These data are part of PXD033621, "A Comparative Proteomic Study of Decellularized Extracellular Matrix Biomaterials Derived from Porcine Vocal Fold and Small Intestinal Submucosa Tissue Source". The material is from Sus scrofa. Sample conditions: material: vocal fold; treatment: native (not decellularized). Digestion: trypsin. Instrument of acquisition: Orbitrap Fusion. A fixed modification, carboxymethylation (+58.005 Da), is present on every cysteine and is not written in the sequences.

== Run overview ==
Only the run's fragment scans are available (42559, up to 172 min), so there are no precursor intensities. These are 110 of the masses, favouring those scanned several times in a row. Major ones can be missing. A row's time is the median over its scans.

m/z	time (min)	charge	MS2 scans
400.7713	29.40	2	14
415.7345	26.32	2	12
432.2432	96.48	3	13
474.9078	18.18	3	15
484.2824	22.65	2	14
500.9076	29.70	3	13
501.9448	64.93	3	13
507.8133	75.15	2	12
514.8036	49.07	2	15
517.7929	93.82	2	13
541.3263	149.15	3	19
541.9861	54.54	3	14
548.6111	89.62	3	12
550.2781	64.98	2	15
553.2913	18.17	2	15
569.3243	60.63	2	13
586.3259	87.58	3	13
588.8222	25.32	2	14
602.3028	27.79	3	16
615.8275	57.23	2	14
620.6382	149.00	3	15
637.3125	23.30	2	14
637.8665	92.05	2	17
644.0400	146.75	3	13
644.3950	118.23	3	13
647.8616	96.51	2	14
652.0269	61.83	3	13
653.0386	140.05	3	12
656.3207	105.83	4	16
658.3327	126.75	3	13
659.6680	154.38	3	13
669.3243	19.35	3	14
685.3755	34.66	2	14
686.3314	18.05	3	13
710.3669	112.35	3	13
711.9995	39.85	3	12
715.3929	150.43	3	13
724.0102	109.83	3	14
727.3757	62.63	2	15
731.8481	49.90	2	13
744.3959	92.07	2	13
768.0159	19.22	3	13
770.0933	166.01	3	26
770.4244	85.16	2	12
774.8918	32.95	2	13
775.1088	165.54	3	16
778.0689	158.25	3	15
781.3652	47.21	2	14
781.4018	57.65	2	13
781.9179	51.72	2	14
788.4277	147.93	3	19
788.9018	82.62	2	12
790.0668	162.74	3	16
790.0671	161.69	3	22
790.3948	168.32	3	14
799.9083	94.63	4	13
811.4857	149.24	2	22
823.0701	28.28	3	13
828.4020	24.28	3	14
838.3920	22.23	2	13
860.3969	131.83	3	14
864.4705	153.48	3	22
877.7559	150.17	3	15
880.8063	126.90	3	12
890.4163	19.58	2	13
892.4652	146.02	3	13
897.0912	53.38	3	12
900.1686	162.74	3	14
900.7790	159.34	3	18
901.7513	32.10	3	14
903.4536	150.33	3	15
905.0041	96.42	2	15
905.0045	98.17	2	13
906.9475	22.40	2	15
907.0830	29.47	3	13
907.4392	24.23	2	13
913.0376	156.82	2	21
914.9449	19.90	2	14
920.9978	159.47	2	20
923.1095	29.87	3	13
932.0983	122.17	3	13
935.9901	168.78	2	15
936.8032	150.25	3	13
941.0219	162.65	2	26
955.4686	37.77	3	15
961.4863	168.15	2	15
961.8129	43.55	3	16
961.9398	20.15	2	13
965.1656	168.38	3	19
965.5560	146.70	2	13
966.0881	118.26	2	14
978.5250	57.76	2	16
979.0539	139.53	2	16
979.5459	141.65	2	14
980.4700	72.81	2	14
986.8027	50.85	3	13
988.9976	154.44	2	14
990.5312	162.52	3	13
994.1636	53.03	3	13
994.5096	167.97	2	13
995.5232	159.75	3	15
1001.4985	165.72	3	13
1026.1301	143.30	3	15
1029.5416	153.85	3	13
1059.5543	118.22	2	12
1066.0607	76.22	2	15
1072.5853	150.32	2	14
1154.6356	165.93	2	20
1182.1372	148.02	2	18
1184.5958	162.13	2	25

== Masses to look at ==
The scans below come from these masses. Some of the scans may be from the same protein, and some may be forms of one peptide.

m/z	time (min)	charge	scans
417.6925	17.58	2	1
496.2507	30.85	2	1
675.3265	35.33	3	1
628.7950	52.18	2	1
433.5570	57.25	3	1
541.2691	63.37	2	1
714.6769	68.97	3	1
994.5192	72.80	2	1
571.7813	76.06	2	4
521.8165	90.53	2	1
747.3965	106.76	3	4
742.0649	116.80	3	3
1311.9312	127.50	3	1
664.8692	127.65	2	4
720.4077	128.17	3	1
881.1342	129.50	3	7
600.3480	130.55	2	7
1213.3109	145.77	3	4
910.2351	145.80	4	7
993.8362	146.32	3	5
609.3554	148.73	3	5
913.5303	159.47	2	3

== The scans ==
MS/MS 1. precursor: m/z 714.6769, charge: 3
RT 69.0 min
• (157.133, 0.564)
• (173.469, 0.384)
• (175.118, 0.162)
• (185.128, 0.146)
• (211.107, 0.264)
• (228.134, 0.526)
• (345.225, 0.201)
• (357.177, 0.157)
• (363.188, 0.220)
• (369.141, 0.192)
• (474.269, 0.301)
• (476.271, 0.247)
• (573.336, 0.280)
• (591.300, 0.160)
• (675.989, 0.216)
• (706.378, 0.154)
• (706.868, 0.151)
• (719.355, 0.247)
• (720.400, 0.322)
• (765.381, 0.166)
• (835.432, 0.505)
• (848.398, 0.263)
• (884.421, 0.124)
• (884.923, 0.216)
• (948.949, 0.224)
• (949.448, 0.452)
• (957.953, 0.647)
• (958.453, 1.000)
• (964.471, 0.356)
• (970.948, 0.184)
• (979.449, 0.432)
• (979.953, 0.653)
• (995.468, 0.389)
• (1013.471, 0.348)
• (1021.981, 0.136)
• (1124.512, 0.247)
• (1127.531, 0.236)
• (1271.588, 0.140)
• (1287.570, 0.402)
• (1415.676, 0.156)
First choice: VQEQELKYEFEQDLSEK, probability 0.99
Protein: MICOS complex subunit MIC60 (A0A8D0PL91)
Peak identities: b2-NH3 at 211.107 | b2 at 228.134 | b3 at 357.177 | y3 at 363.188 | y4 at 476.271 | y5 at 591.300 | y6 at 719.355 | y7 at 848.398 | y14-H2O^2+ at 884.421 | y14-NH3^2+ at 884.923 | y15-H2O^2+ at 948.949 | y15-NH3^2+ at 949.448 | y15^2+ at 957.953 | y15^2+ iso1 at 958.453 | y8 at 995.468 | y16-NH3^2+ at 1013.471 | y16^2+ at 1021.981 | y9 at 1124.512 | y10 at 1287.570 | y11 at 1415.676

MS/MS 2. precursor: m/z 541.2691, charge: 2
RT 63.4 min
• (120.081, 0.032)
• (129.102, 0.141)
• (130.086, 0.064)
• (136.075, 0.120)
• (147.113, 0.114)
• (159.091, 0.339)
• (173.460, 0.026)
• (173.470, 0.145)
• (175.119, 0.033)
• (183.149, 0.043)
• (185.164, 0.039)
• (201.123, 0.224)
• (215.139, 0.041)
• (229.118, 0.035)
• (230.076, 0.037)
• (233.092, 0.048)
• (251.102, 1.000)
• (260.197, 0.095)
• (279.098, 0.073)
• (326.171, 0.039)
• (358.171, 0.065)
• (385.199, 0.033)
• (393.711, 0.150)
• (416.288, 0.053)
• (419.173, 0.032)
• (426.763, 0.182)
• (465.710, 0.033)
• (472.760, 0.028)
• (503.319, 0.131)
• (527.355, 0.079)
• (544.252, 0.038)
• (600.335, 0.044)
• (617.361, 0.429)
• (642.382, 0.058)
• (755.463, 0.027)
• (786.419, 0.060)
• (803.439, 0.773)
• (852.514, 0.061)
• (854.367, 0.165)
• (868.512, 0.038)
First choice: DYWNSGVIK, probability 0.99
Protein: MICOS complex subunit MIC13 (MICOS13, A1XQR7)
Peak identities: y1-H2O at 129.102 | y1-NH3 at 130.086 | immonium Y at 136.075 | y1 at 147.113 | immonium W at 159.091 | a2 at 251.102 | y2 at 260.197 | b2 at 279.098 | internal NSGV at 358.171 | y7-NH3^2+ at 393.711 | y4 at 416.288 | y5 at 503.319 | y6-NH3 at 600.335 | y6 at 617.361 | y7-NH3 at 786.419 | y7 at 803.439

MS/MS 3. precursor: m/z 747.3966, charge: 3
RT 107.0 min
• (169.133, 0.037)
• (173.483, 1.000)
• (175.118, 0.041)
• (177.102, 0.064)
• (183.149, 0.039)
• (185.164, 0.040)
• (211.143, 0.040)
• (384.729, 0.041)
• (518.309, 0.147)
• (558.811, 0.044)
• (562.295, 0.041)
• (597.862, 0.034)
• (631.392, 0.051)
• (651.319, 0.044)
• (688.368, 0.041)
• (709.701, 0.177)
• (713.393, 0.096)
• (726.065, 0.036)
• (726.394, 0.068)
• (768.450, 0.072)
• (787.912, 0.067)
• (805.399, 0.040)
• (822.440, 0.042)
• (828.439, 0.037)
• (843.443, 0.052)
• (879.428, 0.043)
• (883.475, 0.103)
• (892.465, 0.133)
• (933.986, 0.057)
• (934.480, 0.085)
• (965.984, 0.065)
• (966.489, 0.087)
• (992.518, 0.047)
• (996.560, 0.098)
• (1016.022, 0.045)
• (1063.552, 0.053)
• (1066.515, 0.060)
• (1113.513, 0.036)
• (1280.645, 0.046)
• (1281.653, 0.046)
First choice: IPVM(ox)GATSEGATILDHLPFVR, probability 0.99
Protein: Long palate lung and nasal epithelium protein 5 (BPIFB5, A0A4X1T131)
Peak identities: y1 at 175.118 | a2 at 183.149 | b2 at 211.143 | y6^2+ at 384.729 | y4 at 518.309 | y5 at 631.392 | y20^3+ at 709.701 | p-CH4SO^3+ at 726.065 | p-CH4SO^3+ iso1 at 726.394 | y6 at 768.450 | b16^2+ at 805.399 | y15^2+ at 828.439 | y7 at 883.475 | y17^2+ at 892.465 | y18-CH4SO^2+ at 933.986 | y18-CH4SO^2+ iso1 at 934.480 | y18^2+ at 965.984 | b11-CH4SO at 966.489 | y8 at 996.560 | b12-H2O at 1113.513

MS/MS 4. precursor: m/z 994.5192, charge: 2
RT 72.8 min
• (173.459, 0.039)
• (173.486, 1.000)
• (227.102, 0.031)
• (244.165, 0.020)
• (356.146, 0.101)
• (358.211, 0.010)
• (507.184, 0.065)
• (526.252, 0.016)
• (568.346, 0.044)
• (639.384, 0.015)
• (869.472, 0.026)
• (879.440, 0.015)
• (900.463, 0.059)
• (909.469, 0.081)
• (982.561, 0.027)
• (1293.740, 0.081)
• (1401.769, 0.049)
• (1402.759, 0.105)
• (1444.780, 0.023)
First choice: N(deam)FGPTGIGFGGLTHQVEKK, probability 0.40; or NFGPTGIGFGGLTHQVEKK at M+1, probability 0.20
The 1 Da shift has two readings: isotope or deamidation.
Protein: Cysteine and glycine rich protein 3 (CSRP3, F6Q6A7), if the peptide is right
Peak identities, assuming the first: y7 at 869.472 | y8 at 982.561

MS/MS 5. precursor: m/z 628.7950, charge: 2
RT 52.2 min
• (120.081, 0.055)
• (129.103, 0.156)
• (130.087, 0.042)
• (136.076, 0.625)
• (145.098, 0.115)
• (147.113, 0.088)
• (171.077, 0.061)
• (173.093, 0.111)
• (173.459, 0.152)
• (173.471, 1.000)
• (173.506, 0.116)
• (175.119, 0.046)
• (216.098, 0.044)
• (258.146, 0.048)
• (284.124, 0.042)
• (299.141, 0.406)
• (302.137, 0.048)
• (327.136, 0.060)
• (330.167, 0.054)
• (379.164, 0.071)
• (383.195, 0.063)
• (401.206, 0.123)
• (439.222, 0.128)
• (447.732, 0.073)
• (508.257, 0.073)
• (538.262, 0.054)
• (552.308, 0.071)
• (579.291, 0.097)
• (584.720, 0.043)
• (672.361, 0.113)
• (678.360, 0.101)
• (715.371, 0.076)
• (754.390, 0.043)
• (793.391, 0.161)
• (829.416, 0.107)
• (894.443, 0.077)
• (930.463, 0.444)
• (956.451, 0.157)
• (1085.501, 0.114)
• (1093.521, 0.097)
First choice: YYTNYLYEK, probability 0.99
Protein: GTPase, IMAP family member 4 (GIMAP4, A0A8D0I2N2)
Peak identities: y1-H2O at 129.103 | y1-NH3 at 130.087 | immonium Y at 136.076 | y1 at 147.113 | internal TN at 216.098 | y2-H2O at 258.146 | a2 at 299.141 | b2 at 327.136 | internal YTN at 379.164 | y3 at 439.222 | y8-H2O^2+ at 538.262 | y4 at 552.308 | y5 at 715.371 | y6 at 829.416 | y7 at 930.463 | y8 at 1093.521
Likely interfering peptide: TAEYDVAFGER, charge 2, m/z 629.29; its peaks: b2 at 173.093 | y1 at 175.119 | b3 at 302.137 | y4 at 508.257 | y5 at 579.291 | y6 at 678.360 | y7 at 793.391 | y8 at 956.451 | y9 at 1085.501

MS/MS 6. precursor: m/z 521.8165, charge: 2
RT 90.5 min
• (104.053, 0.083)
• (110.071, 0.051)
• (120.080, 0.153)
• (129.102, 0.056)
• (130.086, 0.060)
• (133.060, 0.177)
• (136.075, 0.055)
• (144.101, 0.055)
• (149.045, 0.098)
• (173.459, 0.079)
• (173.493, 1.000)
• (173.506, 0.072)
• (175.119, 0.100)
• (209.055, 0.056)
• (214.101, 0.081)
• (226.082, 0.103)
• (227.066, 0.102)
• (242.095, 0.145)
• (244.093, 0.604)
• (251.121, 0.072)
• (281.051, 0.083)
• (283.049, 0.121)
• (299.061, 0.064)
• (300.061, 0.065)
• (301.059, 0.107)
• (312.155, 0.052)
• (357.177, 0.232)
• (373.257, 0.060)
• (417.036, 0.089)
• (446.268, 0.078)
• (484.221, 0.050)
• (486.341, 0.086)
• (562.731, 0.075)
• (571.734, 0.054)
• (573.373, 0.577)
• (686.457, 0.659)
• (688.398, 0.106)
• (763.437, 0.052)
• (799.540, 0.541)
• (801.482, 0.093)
First choice: DQLLSLVVR, probability 0.99
Protein: GTPase, IMAP family member 4 (GIMAP4, A0A8D0I2N2)
Peak identities: y1 at 175.119 | b2-H2O at 226.082 | b2-NH3 at 227.066 | b2 at 244.093 | b3 at 357.177 | y3 at 373.257 | y4 at 486.341 | y5 at 573.373 | y6 at 686.457 | y7 at 799.540

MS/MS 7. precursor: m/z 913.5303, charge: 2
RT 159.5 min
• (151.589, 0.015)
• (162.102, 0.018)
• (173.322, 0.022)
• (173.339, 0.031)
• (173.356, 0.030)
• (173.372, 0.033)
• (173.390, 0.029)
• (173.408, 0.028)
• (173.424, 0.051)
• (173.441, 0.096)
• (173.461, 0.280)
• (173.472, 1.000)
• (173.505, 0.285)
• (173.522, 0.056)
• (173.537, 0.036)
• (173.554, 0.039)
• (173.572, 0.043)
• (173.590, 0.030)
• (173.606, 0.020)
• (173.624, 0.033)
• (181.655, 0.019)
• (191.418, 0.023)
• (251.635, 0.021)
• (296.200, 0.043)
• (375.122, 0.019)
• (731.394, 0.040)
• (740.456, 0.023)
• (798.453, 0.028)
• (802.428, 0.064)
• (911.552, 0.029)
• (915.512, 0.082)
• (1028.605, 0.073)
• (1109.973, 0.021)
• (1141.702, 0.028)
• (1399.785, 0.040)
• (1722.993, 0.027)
First choice: LSLLEELILADN(deam)QLLK, probability 0.75; or LSLLEELILADNQ(deam)LLK, probability 0.10
The site of the modification is ambiguous.
Protein: Mimecan (OGN, A0A8D0X3E2)
Peak identities, assuming the first: b3-H2O at 296.200 | y6 at 731.394 | b7 at 798.453 | y7 at 802.428 | b8 at 911.552 | y8 at 915.512 | y9 at 1028.605 | y10 at 1141.702 | y12 at 1399.785

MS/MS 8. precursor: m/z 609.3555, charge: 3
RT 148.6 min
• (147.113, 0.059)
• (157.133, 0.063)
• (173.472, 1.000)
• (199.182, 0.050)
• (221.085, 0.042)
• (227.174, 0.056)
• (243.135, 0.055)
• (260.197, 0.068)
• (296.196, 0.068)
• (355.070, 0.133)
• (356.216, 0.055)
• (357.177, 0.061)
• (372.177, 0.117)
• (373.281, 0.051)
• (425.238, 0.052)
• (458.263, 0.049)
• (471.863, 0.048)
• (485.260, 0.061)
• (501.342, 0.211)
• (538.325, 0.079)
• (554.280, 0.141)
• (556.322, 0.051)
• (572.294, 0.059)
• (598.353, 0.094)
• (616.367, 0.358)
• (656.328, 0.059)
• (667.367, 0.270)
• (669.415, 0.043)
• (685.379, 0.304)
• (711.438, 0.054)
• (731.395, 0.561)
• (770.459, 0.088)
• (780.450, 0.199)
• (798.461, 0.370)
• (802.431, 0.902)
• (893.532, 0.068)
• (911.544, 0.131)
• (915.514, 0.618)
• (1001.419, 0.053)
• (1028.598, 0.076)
First choice: LSLLEELILADN(deam)QLLK, probability 0.98
Protein: Mimecan (OGN, A0A8D0X3E2)
Peak identities: y1 at 147.113 | internal LL-CO at 199.182 | internal LL at 227.174 | internal LE at 243.135 | y2 at 260.197 | b3-H2O at 296.196 | internal LLE at 356.216 | internal N(deam)QL at 357.177 | internal LEE at 372.177 | y3 at 373.281 | y8^2+ at 458.263 | internal LLEE at 485.260 | y4 at 501.342 | b5-H2O at 538.325 | y5 at 616.367 | b6-H2O at 667.367 | b6 at 685.379 | y6 at 731.395 | b7-H2O at 780.450 | b7 at 798.461 | y7 at 802.431 | b8-H2O at 893.532 | b8 at 911.544 | y8 at 915.514 | y9 at 1028.598

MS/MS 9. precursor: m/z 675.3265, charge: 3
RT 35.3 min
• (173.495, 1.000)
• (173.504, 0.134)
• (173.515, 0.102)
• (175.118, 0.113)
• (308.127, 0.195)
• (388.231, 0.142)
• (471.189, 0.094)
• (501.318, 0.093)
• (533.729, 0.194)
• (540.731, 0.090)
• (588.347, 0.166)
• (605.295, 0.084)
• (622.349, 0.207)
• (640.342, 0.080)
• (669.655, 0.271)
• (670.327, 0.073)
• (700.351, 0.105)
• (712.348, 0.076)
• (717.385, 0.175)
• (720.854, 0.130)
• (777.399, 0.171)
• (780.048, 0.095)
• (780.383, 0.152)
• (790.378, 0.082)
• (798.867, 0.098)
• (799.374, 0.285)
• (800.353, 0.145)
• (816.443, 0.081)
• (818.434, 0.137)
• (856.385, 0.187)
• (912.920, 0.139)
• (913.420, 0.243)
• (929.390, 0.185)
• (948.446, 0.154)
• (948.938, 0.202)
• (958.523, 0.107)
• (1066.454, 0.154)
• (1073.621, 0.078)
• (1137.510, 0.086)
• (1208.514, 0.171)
First choice: KALDSTTVAAHESEIYCK, probability 0.99
Protein: Cysteine and glycine rich protein 3 (CSRP3, F6Q6A7)
Peak identities: y2 at 308.127 | y3 at 471.189 | y8^2+ at 533.729 | p-NH3^3+ at 669.655 | b7-NH3 at 700.351 | b14-NH3^2+ at 712.348 | b7 at 717.385 | b14^2+ at 720.854 | b15^2+ at 777.399 | y14^2+ at 798.867 | y6 at 800.353 | b8 at 816.443 | y15^2+ at 856.385 | y16^2+ at 912.920 | y16^2+ iso1 at 913.420 | y7 at 929.390 | y17^2+ at 948.446 | b10 at 958.523 | y8 at 1066.454 | y9 at 1137.510 | y10 at 1208.514

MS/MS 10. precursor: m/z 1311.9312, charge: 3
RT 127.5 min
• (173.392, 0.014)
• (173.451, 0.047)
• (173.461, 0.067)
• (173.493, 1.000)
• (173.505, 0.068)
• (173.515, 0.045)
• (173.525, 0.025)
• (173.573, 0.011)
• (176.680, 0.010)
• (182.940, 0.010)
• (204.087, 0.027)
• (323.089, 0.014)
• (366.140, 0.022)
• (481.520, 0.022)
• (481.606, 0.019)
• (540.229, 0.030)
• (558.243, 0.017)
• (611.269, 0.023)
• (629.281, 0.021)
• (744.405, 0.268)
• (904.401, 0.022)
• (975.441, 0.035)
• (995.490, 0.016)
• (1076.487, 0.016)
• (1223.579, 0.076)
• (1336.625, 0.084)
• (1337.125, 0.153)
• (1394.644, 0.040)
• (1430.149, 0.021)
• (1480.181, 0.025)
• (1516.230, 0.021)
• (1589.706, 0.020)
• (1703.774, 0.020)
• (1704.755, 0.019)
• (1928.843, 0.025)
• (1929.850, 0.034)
First choice: EIEDAAQFATADPEPPLEELGYHIYCNDPPFEVR, probability 0.60
Protein: Pyruvate dehydrogenase E1 component subunit alpha, somatic form, mitochondrial (PDHA1, P29804), if the peptide is right
Peak identities: b5-H2O at 540.229 | b5 at 558.243 | b6-H2O at 611.269 | b6 at 629.281 | y6 at 744.405 | b8 at 904.401 | b9 at 975.441 | b10 at 1076.487 | y20^2+ at 1223.579 | y22^2+ at 1336.625 | y22^2+ iso1 at 1337.125 | y25^2+ at 1480.181

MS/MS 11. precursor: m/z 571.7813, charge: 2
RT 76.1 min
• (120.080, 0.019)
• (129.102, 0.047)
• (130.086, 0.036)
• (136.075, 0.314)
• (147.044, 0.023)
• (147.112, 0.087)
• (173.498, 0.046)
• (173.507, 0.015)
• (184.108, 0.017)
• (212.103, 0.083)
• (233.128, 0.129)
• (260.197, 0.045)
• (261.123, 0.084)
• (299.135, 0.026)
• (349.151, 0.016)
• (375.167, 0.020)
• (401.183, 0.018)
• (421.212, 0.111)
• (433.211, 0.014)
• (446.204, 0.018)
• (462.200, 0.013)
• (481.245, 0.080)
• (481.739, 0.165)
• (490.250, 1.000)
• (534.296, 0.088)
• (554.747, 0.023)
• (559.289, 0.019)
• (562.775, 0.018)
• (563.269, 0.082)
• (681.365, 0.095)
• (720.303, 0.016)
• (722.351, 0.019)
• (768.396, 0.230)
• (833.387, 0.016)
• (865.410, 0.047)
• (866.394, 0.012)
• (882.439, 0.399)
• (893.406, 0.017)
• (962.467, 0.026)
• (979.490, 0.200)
First choice: YPNSFICLK, probability 0.99
Protein: Mimecan (OGN, A0A8D0X3E2)
Peak identities: immonium F at 120.080 | y1-H2O at 129.102 | y1-NH3 at 130.086 | immonium Y at 136.075 | y1 at 147.112 | internal PN-CO at 184.108 | internal PN at 212.103 | a2 at 233.128 | y2 at 260.197 | b2 at 261.123 | internal PNS at 299.135 | internal NSF at 349.151 | b3 at 375.167 | y3 at 421.212 | y7-NH3^2+ at 433.211 | internal PNSF at 446.204 | b4 at 462.200 | y8-H2O^2+ at 481.245 | y8-NH3^2+ at 481.739 | y8^2+ at 490.250 | y4 at 534.296 | internal PNSFI at 559.289 | p-H2O^2+ at 562.775 | p-NH3^2+ at 563.269 | y5 at 681.365 | internal PNSFIC at 720.303 | b6 at 722.351 | y6 at 768.396 | y7-NH3 at 865.410 | y7 at 882.439 | y8-NH3 at 962.467 | y8 at 979.490

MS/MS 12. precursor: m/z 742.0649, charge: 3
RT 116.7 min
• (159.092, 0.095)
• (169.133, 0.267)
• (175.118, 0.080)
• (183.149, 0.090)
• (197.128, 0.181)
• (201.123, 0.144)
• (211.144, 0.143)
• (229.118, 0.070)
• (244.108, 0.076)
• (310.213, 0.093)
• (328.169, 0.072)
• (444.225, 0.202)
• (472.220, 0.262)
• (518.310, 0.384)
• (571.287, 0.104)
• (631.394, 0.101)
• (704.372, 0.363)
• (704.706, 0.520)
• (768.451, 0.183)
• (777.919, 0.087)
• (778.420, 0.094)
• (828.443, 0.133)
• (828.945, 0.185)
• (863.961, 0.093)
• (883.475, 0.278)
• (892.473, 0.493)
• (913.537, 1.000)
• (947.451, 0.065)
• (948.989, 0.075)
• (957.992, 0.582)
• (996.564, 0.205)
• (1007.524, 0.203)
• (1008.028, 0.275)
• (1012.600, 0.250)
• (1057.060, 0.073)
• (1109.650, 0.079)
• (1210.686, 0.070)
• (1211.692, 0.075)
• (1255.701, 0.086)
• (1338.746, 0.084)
Relative to scan 3, this peptide measures about 16.00 Da lighter. Recurring here: scan 3's y1, y4, y5, y6, y7, y8, y15^2+ and y17^2+. Shifted by that mass, divided by the ion's charge: scan 3's y18^2+ to 957.992, y20^3+ to 704.372.
First choice: IPVMGATSEGATILDHLPFVR, probability 0.99
Protein: Long palate lung and nasal epithelium protein 5 (BPIFB5, A0A4X1T131)
Peak identities: internal PV-CO at 169.133 | y1 at 175.118 | a2 at 183.149 | internal PV at 197.128 | internal LD-CO at 201.123 | b2 at 211.144 | internal LD at 229.118 | b3 at 310.213 | internal PVM at 328.169 | y4 at 518.310 | y5 at 631.394 | y20^3+ at 704.372 | y20^3+ iso1 at 704.706 | y6 at 768.451 | y14^2+ at 777.919 | y14^2+ iso1 at 778.420 | y15^2+ at 828.443 | y15^2+ iso1 at 828.945 | y16^2+ at 863.961 | y7 at 883.475 | y17^2+ at 892.473 | y18-H2O^2+ at 948.989 | y18^2+ at 957.992 | y8 at 996.564 | y19^2+ at 1007.524 | y19^2+ iso1 at 1008.028 | y9 at 1109.650 | y10 at 1210.686 | y10 iso1 at 1211.692 | y12 at 1338.746

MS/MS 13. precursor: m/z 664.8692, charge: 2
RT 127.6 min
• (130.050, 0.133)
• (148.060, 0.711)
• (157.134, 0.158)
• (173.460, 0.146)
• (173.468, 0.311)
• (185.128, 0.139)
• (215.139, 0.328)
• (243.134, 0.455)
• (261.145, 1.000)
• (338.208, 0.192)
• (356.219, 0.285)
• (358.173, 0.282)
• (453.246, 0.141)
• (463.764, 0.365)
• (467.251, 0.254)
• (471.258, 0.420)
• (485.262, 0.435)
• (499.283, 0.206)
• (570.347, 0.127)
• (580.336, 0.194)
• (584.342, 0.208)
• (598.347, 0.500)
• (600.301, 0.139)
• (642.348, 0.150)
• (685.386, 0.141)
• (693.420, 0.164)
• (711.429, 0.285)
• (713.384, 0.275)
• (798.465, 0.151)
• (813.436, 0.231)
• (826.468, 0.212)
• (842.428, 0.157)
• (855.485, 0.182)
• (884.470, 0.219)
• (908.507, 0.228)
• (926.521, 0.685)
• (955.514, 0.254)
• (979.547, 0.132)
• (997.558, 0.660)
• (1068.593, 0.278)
First choice: ELIEIISGAAALE, probability 0.99
Protein: ATP synthase subunit gamma (ATP5F1C, A0A4X1T8N4)
Peak identities: y1-H2O at 130.050 | y1 at 148.060 | internal AL-CO at 157.134 | internal AL at 185.128 | a2 at 215.139 | b2 at 243.134 | y2 at 261.145 | b3-H2O at 338.208 | b3 at 356.219 | b4-H2O at 467.251 | b4 at 485.262 | a5 at 570.347 | b5-H2O at 580.336 | b5 at 598.347 | y7-H2O at 600.301 | b6-H2O at 693.420 | b6 at 711.429 | y8-H2O at 713.384 | b7 at 798.465 | y9-H2O at 826.468 | b8 at 855.485 | b9-H2O at 908.507 | b9 at 926.521 | y10-H2O at 955.514 | b10-H2O at 979.547 | b10 at 997.558 | b11 at 1068.593

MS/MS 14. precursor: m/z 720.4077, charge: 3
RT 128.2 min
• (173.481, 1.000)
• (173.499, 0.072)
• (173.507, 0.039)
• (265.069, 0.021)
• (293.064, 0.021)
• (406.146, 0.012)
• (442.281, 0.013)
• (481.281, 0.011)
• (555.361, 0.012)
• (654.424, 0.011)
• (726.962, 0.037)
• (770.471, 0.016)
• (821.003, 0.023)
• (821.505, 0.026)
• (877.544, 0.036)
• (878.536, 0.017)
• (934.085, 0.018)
First choice: CMILTSPGPHALLLVIPLGR, probability 0.90
Protein: GTPase, IMAP family member 4 (GIMAP4, A0A8D0I2N2)
Peak identities: a2 at 265.069 | b2 at 293.064 | b3 at 406.146 | y4 at 442.281 | y5 at 555.361 | y6 at 654.424 | y14^2+ at 726.962 | y15^2+ at 770.471 | y16^2+ at 821.003 | y16^2+ iso1 at 821.505 | y17^2+ at 877.544 | y18^2+ at 934.085

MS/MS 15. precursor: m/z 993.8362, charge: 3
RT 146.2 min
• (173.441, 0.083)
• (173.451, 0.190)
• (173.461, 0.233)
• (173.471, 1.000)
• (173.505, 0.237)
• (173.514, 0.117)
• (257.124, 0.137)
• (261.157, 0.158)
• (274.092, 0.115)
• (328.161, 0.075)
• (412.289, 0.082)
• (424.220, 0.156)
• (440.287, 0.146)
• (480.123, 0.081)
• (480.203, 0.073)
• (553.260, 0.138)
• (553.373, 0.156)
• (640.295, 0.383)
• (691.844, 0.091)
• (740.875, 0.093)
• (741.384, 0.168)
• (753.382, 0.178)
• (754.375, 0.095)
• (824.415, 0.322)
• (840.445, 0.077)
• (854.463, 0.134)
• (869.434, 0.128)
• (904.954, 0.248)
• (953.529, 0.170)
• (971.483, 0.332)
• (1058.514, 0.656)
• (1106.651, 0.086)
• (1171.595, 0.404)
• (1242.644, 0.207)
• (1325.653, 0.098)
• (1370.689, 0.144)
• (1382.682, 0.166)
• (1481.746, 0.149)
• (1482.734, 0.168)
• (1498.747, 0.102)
First choice: LVGGLIDADVNEEGVQQALSFALSEYNK, probability 0.99
Protein: Cystatin C (A0A8D1KGM3)
Peak identities: internal QQ at 257.124 | y2 at 261.157 | internal QQA at 328.161 | a5 at 412.289 | y3 at 424.220 | b5 at 440.287 | y4 at 553.260 | b6 at 553.373 | y5 at 640.295 | y13-H2O^2+ at 740.875 | y6 at 753.382 | y7 at 824.415 | b9 at 854.463 | b10 at 953.529 | y8 at 971.483 | y9 at 1058.514 | y10 at 1171.595 | y11 at 1242.644 | b13 at 1325.653 | y12 at 1370.689 | b14 at 1382.682 | b15 at 1481.746 | y13 at 1498.747

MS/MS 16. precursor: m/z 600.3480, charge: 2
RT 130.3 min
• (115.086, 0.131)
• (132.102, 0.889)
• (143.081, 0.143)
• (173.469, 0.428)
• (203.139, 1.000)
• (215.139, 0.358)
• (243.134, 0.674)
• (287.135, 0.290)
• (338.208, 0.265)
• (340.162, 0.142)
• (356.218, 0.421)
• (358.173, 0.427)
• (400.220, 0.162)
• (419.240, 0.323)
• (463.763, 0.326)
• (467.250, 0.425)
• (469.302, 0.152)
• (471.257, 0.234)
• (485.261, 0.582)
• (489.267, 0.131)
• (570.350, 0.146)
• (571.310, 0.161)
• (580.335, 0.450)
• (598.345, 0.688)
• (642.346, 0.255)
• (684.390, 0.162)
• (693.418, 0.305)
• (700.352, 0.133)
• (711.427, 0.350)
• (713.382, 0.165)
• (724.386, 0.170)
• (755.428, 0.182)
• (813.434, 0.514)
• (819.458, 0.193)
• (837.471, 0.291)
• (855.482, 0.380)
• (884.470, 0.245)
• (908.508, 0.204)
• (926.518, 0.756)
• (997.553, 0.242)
Against scan 13, this peptide measures about 129.04 Da lighter. Recurring here: that scan's b2, b3, b4, b5, b6, b8, b9 and b10. Moved by the same mass: that scan's y2 to 132.102 (y1 here).
First choice: ELIEIISGAAAL, probability 0.99
Protein: ATP synthase subunit gamma (ATP5F1C, A0A4X1T8N4)
Peak identities: internal AA-CO at 115.086 | y1 at 132.102 | internal AA at 143.081 | y2 at 203.139 | a2 at 215.139 | b2 at 243.134 | internal SGAA at 287.135 | b3-H2O at 338.208 | b3 at 356.218 | b4-H2O at 467.250 | internal LIEI at 469.302 | y6-H2O at 471.257 | b4 at 485.261 | y6 at 489.267 | a5 at 570.350 | b5-H2O at 580.335 | b5 at 598.345 | b6-H2O at 693.418 | b6 at 711.427 | b8-H2O at 837.471 | b8 at 855.482 | b9-H2O at 908.508 | b9 at 926.518 | b10 at 997.553

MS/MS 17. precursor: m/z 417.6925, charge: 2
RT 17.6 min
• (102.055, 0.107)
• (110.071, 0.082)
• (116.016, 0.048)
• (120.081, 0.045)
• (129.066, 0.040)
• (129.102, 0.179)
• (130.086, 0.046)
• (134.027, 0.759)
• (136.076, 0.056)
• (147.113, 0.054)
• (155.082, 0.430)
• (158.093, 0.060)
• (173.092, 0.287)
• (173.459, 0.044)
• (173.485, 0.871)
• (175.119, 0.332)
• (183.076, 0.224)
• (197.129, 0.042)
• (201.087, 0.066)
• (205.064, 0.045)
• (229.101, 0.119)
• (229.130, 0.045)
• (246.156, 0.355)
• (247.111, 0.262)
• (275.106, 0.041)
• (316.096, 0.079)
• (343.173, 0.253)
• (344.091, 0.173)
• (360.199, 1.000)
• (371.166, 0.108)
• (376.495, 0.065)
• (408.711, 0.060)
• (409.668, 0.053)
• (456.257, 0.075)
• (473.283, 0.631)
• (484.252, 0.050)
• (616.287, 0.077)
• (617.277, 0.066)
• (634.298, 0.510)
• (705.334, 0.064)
First choice: EACLNAR, probability 0.99
Protein: Sarcoplasmic/endoplasmic reticulum calcium ATPase 2 (ATP2A2, P11607)
Peak identities: a1 at 102.055 | y1-NH3 at 158.093 | a2 at 173.092 | y1 at 175.119 | b2-H2O at 183.076 | b2 at 201.087 | y2-NH3 at 229.130 | y2 at 246.156 | internal CL-CO at 247.111 | internal CL at 275.106 | y3-NH3 at 343.173 | b3-H2O at 344.091 | y3 at 360.199 | y4-NH3 at 456.257 | y4 at 473.283 | y5-NH3 at 617.277 | y5 at 634.298 | y6 at 705.334

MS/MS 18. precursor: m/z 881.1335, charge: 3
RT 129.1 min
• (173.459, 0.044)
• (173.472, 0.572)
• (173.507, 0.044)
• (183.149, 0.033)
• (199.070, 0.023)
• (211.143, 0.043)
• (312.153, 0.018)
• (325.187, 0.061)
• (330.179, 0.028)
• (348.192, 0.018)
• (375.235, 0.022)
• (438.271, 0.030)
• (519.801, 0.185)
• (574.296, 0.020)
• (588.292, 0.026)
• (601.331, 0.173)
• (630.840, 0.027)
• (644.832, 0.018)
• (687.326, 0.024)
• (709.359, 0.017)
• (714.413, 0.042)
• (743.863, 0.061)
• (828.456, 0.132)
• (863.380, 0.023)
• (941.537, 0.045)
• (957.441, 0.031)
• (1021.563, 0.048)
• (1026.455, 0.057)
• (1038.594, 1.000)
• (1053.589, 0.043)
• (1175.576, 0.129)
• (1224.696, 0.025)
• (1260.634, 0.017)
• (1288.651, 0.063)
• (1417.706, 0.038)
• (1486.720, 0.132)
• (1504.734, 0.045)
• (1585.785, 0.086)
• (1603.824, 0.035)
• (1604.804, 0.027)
First choice: LSFLYLDHN(deam)ALESVPLNLPESLR, probability 0.85
Protein: Mimecan (OGN, A0A8D0X3E2)
Peak identities: internal PL-CO at 183.149 | internal PL at 211.143 | internal PLN at 325.187 | b3-H2O at 330.179 | b3 at 348.192 | y3 at 375.235 | internal PLNL at 438.271 | y9^2+ at 519.801 | b10^2+ at 588.292 | y5 at 601.331 | b11^2+ at 644.832 | b12^2+ at 709.359 | y6 at 714.413 | b13-H2O^2+ at 743.863 | y7 at 828.456 | y8 at 941.537 | y9-NH3 at 1021.563 | y9 at 1038.594 | b10 at 1175.576 | y11 at 1224.696 | b11 at 1288.651 | b12 at 1417.706 | b13-H2O at 1486.720 | b13 at 1504.734 | b14-H2O at 1585.785

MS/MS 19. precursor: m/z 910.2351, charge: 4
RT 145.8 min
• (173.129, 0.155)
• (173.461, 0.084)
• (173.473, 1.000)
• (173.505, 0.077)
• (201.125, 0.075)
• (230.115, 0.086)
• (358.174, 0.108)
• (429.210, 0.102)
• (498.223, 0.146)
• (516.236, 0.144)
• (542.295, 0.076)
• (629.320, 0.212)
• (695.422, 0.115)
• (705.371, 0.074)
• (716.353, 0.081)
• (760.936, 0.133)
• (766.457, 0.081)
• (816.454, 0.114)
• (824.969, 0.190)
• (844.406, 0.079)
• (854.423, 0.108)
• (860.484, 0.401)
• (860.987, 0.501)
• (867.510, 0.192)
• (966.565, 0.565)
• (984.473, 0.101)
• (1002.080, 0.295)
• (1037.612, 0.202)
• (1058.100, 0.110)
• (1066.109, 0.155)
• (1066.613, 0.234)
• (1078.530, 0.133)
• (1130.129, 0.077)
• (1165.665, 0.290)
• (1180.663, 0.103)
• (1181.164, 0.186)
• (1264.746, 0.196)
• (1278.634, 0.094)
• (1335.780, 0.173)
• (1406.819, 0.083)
First choice: SLEDALSQSAYITQQAIVAQNAAVQAVTAHANILK, probability 0.99
Protein: MICOS complex subunit MIC60 (A0A8D0PL91)
Peak identities: a2 at 173.129 | b2 at 201.125 | internal TQ at 230.115 | internal TQQ at 358.174 | internal TQQA at 429.210 | b5-H2O at 498.223 | b5 at 516.236 | b6 at 629.320 | y6 at 695.422 | b7 at 716.353 | y15^2+ at 760.936 | y7 at 766.457 | y16-NH3^2+ at 816.454 | y16^2+ at 824.969 | b8 at 844.406 | y17^2+ at 860.484 | y17^2+ iso1 at 860.987 | y8 at 867.510 | y9 at 966.565 | b10-H2O at 984.473 | y20^2+ at 1002.080 | y10 at 1037.612 | y21^2+ at 1066.109 | y21^2+ iso1 at 1066.613 | y22^2+ at 1130.129 | y11 at 1165.665 | y23^2+ at 1180.663 | y23^2+ iso1 at 1181.164 | y12 at 1264.746 | b12 at 1278.634 | y13 at 1335.780 | y14 at 1406.819

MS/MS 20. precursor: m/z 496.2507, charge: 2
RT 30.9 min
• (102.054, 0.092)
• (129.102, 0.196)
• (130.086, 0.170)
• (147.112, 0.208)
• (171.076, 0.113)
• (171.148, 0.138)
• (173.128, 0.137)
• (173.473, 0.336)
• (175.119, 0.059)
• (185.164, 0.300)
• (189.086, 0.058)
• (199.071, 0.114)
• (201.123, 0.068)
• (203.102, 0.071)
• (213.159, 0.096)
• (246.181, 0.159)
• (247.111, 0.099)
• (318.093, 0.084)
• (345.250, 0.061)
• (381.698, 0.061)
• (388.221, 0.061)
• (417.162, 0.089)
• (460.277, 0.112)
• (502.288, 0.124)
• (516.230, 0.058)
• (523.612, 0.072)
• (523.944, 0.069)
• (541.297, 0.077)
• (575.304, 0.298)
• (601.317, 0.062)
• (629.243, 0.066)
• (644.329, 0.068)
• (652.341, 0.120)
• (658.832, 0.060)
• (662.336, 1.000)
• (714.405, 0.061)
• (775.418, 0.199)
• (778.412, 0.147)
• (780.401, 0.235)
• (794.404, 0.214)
First choice: ESLSDDVVK, probability 0.99
Protein: Hydroxysteroid dehydrogenase-like protein 2 (A0A8D0ZBJ9)
Peak identities: a1 at 102.054 | y1-H2O at 129.102 | y1-NH3 at 130.086 | y1 at 147.112 | internal SL-CO at 173.128 | a2 at 189.086 | b2-H2O at 199.071 | internal SL at 201.123 | y2 at 246.181 | internal SDD at 318.093 | y3 at 345.250 | internal SDDV at 417.162 | y4 at 460.277 | y5 at 575.304 | b6-H2O at 629.243 | y6-H2O at 644.329 | y6 at 662.336 | y7 at 775.418

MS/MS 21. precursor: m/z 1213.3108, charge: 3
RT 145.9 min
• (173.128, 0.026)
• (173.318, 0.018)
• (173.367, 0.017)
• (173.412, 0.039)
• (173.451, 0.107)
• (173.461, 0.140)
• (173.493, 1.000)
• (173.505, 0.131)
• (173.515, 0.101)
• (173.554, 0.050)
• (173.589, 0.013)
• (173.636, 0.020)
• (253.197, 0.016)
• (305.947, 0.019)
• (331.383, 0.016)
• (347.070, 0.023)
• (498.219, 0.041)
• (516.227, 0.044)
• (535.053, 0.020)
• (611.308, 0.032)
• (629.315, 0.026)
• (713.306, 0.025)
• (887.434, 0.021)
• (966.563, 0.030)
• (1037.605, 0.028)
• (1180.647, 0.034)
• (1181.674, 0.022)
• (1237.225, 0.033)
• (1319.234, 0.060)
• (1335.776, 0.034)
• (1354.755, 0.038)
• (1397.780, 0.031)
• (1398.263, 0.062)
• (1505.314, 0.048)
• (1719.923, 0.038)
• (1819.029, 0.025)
The same neutral mass as scan 19, in a different charge state and at about the same time. The peaks in common include scan 19's b5, b6, y9, y10, y13 and y23^2+.
First choice: SLEDALSQSAYITQQAIVAQNAAVQAVTAHANILK, probability 0.90
Protein: MICOS complex subunit MIC60 (A0A8D0PL91)
Peak identities: a2 at 173.128 | b5-H2O at 498.219 | b5 at 516.227 | b6-H2O at 611.308 | b6 at 629.315 | y9 at 966.563 | y10 at 1037.605 | y23^2+ at 1180.647 | y13 at 1335.776 | y27^2+ at 1397.780 | y29^2+ at 1505.314 | y17 at 1719.923 | y18 at 1819.029

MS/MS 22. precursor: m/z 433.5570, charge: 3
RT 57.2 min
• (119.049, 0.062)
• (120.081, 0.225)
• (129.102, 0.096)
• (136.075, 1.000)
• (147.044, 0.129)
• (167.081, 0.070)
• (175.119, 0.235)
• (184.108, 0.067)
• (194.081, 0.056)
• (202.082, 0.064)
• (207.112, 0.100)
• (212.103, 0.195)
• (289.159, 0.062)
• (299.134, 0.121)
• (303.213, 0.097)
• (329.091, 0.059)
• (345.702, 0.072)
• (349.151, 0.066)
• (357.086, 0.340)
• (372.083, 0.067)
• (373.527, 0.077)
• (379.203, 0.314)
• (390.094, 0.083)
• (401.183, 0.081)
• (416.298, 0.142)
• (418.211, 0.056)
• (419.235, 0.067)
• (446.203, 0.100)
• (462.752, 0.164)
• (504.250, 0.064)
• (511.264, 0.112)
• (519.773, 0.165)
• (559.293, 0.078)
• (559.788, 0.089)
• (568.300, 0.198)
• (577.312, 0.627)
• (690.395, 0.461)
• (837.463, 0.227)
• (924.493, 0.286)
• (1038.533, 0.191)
Against scan 11, the neutral mass is about 156.10 Da heavier. Moved by the same mass: scan 11's y1 to 303.213 (y2 here), y2 to 416.298 (y3 here), y3 to 577.312 (y4 here), y4 to 690.395 (y5 here), y5 to 837.463 (y6 here).
First choice: YPNSFICLKR, probability 0.99
Protein: Mimecan (OGN, A0A8D0X3E2)
Peak identities: immonium F at 120.081 | immonium Y at 136.075 | y1 at 175.119 | internal PN-CO at 184.108 | internal NS at 202.082 | internal PN at 212.103 | y4^2+ at 289.159 | internal PNS at 299.134 | y2 at 303.213 | y5^2+ at 345.702 | internal NSF at 349.151 | y9^3+ at 379.203 | y3 at 416.298 | y6^2+ at 419.235 | internal PNSF at 446.203 | y7^2+ at 462.752 | y8-NH3^2+ at 511.264 | y8^2+ at 519.773 | y9-H2O^2+ at 559.293 | y9-NH3^2+ at 559.788 | y9^2+ at 568.300 | y4 at 577.312 | y5 at 690.395 | y6 at 837.463 | y7 at 924.493 | y8 at 1038.533

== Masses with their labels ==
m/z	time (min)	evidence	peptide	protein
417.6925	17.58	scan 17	EACLNAR	ATP2A2
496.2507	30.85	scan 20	ESLSDDVVK	Hydroxysteroid dehydrogenase-like protein 2 (A0A8D0ZBJ9)
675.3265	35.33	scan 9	KALDSTTVAAHESEIYCK	CSRP3
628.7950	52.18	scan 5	YYTNYLYEK	GIMAP4
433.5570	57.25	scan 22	YPNSFICLKR	OGN
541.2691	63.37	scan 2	DYWNSGVIK	MICOS13
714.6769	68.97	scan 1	VQEQELKYEFEQDLSEK	MICOS complex subunit MIC60 (A0A8D0PL91)
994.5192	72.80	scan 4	N(deam)FGPTGIGFGGLTHQVEKK (only a guess)	CSRP3, if the peptide is right
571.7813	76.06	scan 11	YPNSFICLK	OGN
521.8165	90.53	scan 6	DQLLSLVVR	GIMAP4
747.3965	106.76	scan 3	IPVM(ox)GATSEGATILDHLPFVR	BPIFB5
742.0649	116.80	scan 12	IPVMGATSEGATILDHLPFVR	BPIFB5
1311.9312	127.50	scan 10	EIEDAAQFATADPEPPLEELGYHIYCNDPPFEVR (uncertain)	PDHA1, if the peptide is right
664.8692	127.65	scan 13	ELIEIISGAAALE	ATP5F1C
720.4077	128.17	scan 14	CMILTSPGPHALLLVIPLGR	GIMAP4
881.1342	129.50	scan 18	LSFLYLDHN(deam)ALESVPLNLPESLR	OGN
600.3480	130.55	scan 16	ELIEIISGAAAL	ATP5F1C
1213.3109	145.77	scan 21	SLEDALSQSAYITQQAIVAQNAAVQAVTAHANILK	MICOS complex subunit MIC60 (A0A8D0PL91)
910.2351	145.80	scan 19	SLEDALSQSAYITQQAIVAQNAAVQAVTAHANILK	MICOS complex subunit MIC60 (A0A8D0PL91)
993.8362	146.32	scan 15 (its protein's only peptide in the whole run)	LVGGLIDADVNEEGVQQALSFALSEYNK	Cystatin C (A0A8D1KGM3) (rests on one peptide)
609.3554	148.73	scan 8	LSLLEELILADN(deam)QLLK	OGN
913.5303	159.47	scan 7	LSLLEELILADN(deam)QLLK (site uncertain)	OGN

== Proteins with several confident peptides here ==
- Scans 1, 19 and 21: 2 peptides of MICOS complex subunit MIC60 (A0A8D0PL91). These scans cover residues 180-214 and 457-473 of its 715 residues.
- Scans 5, 6 and 14: 3 peptides of GTPase, IMAP family member 4 (GIMAP4, A0A8D0I2N2). These scans cover residues 105-124, 202-210 and 219-227 of its 322 residues.
- Scans 7, 8, 11, 18 and 22: 4 peptides of Mimecan (OGN, A0A8D0X3E2). These scans cover residues 166-181, 215-237 and 282-291 of its 298 residues.
- Scans 13 and 16: 2 peptides of ATP synthase subunit gamma (ATP5F1C, A0A4X1T8N4). These scans cover residues 286-298 of its 298 residues.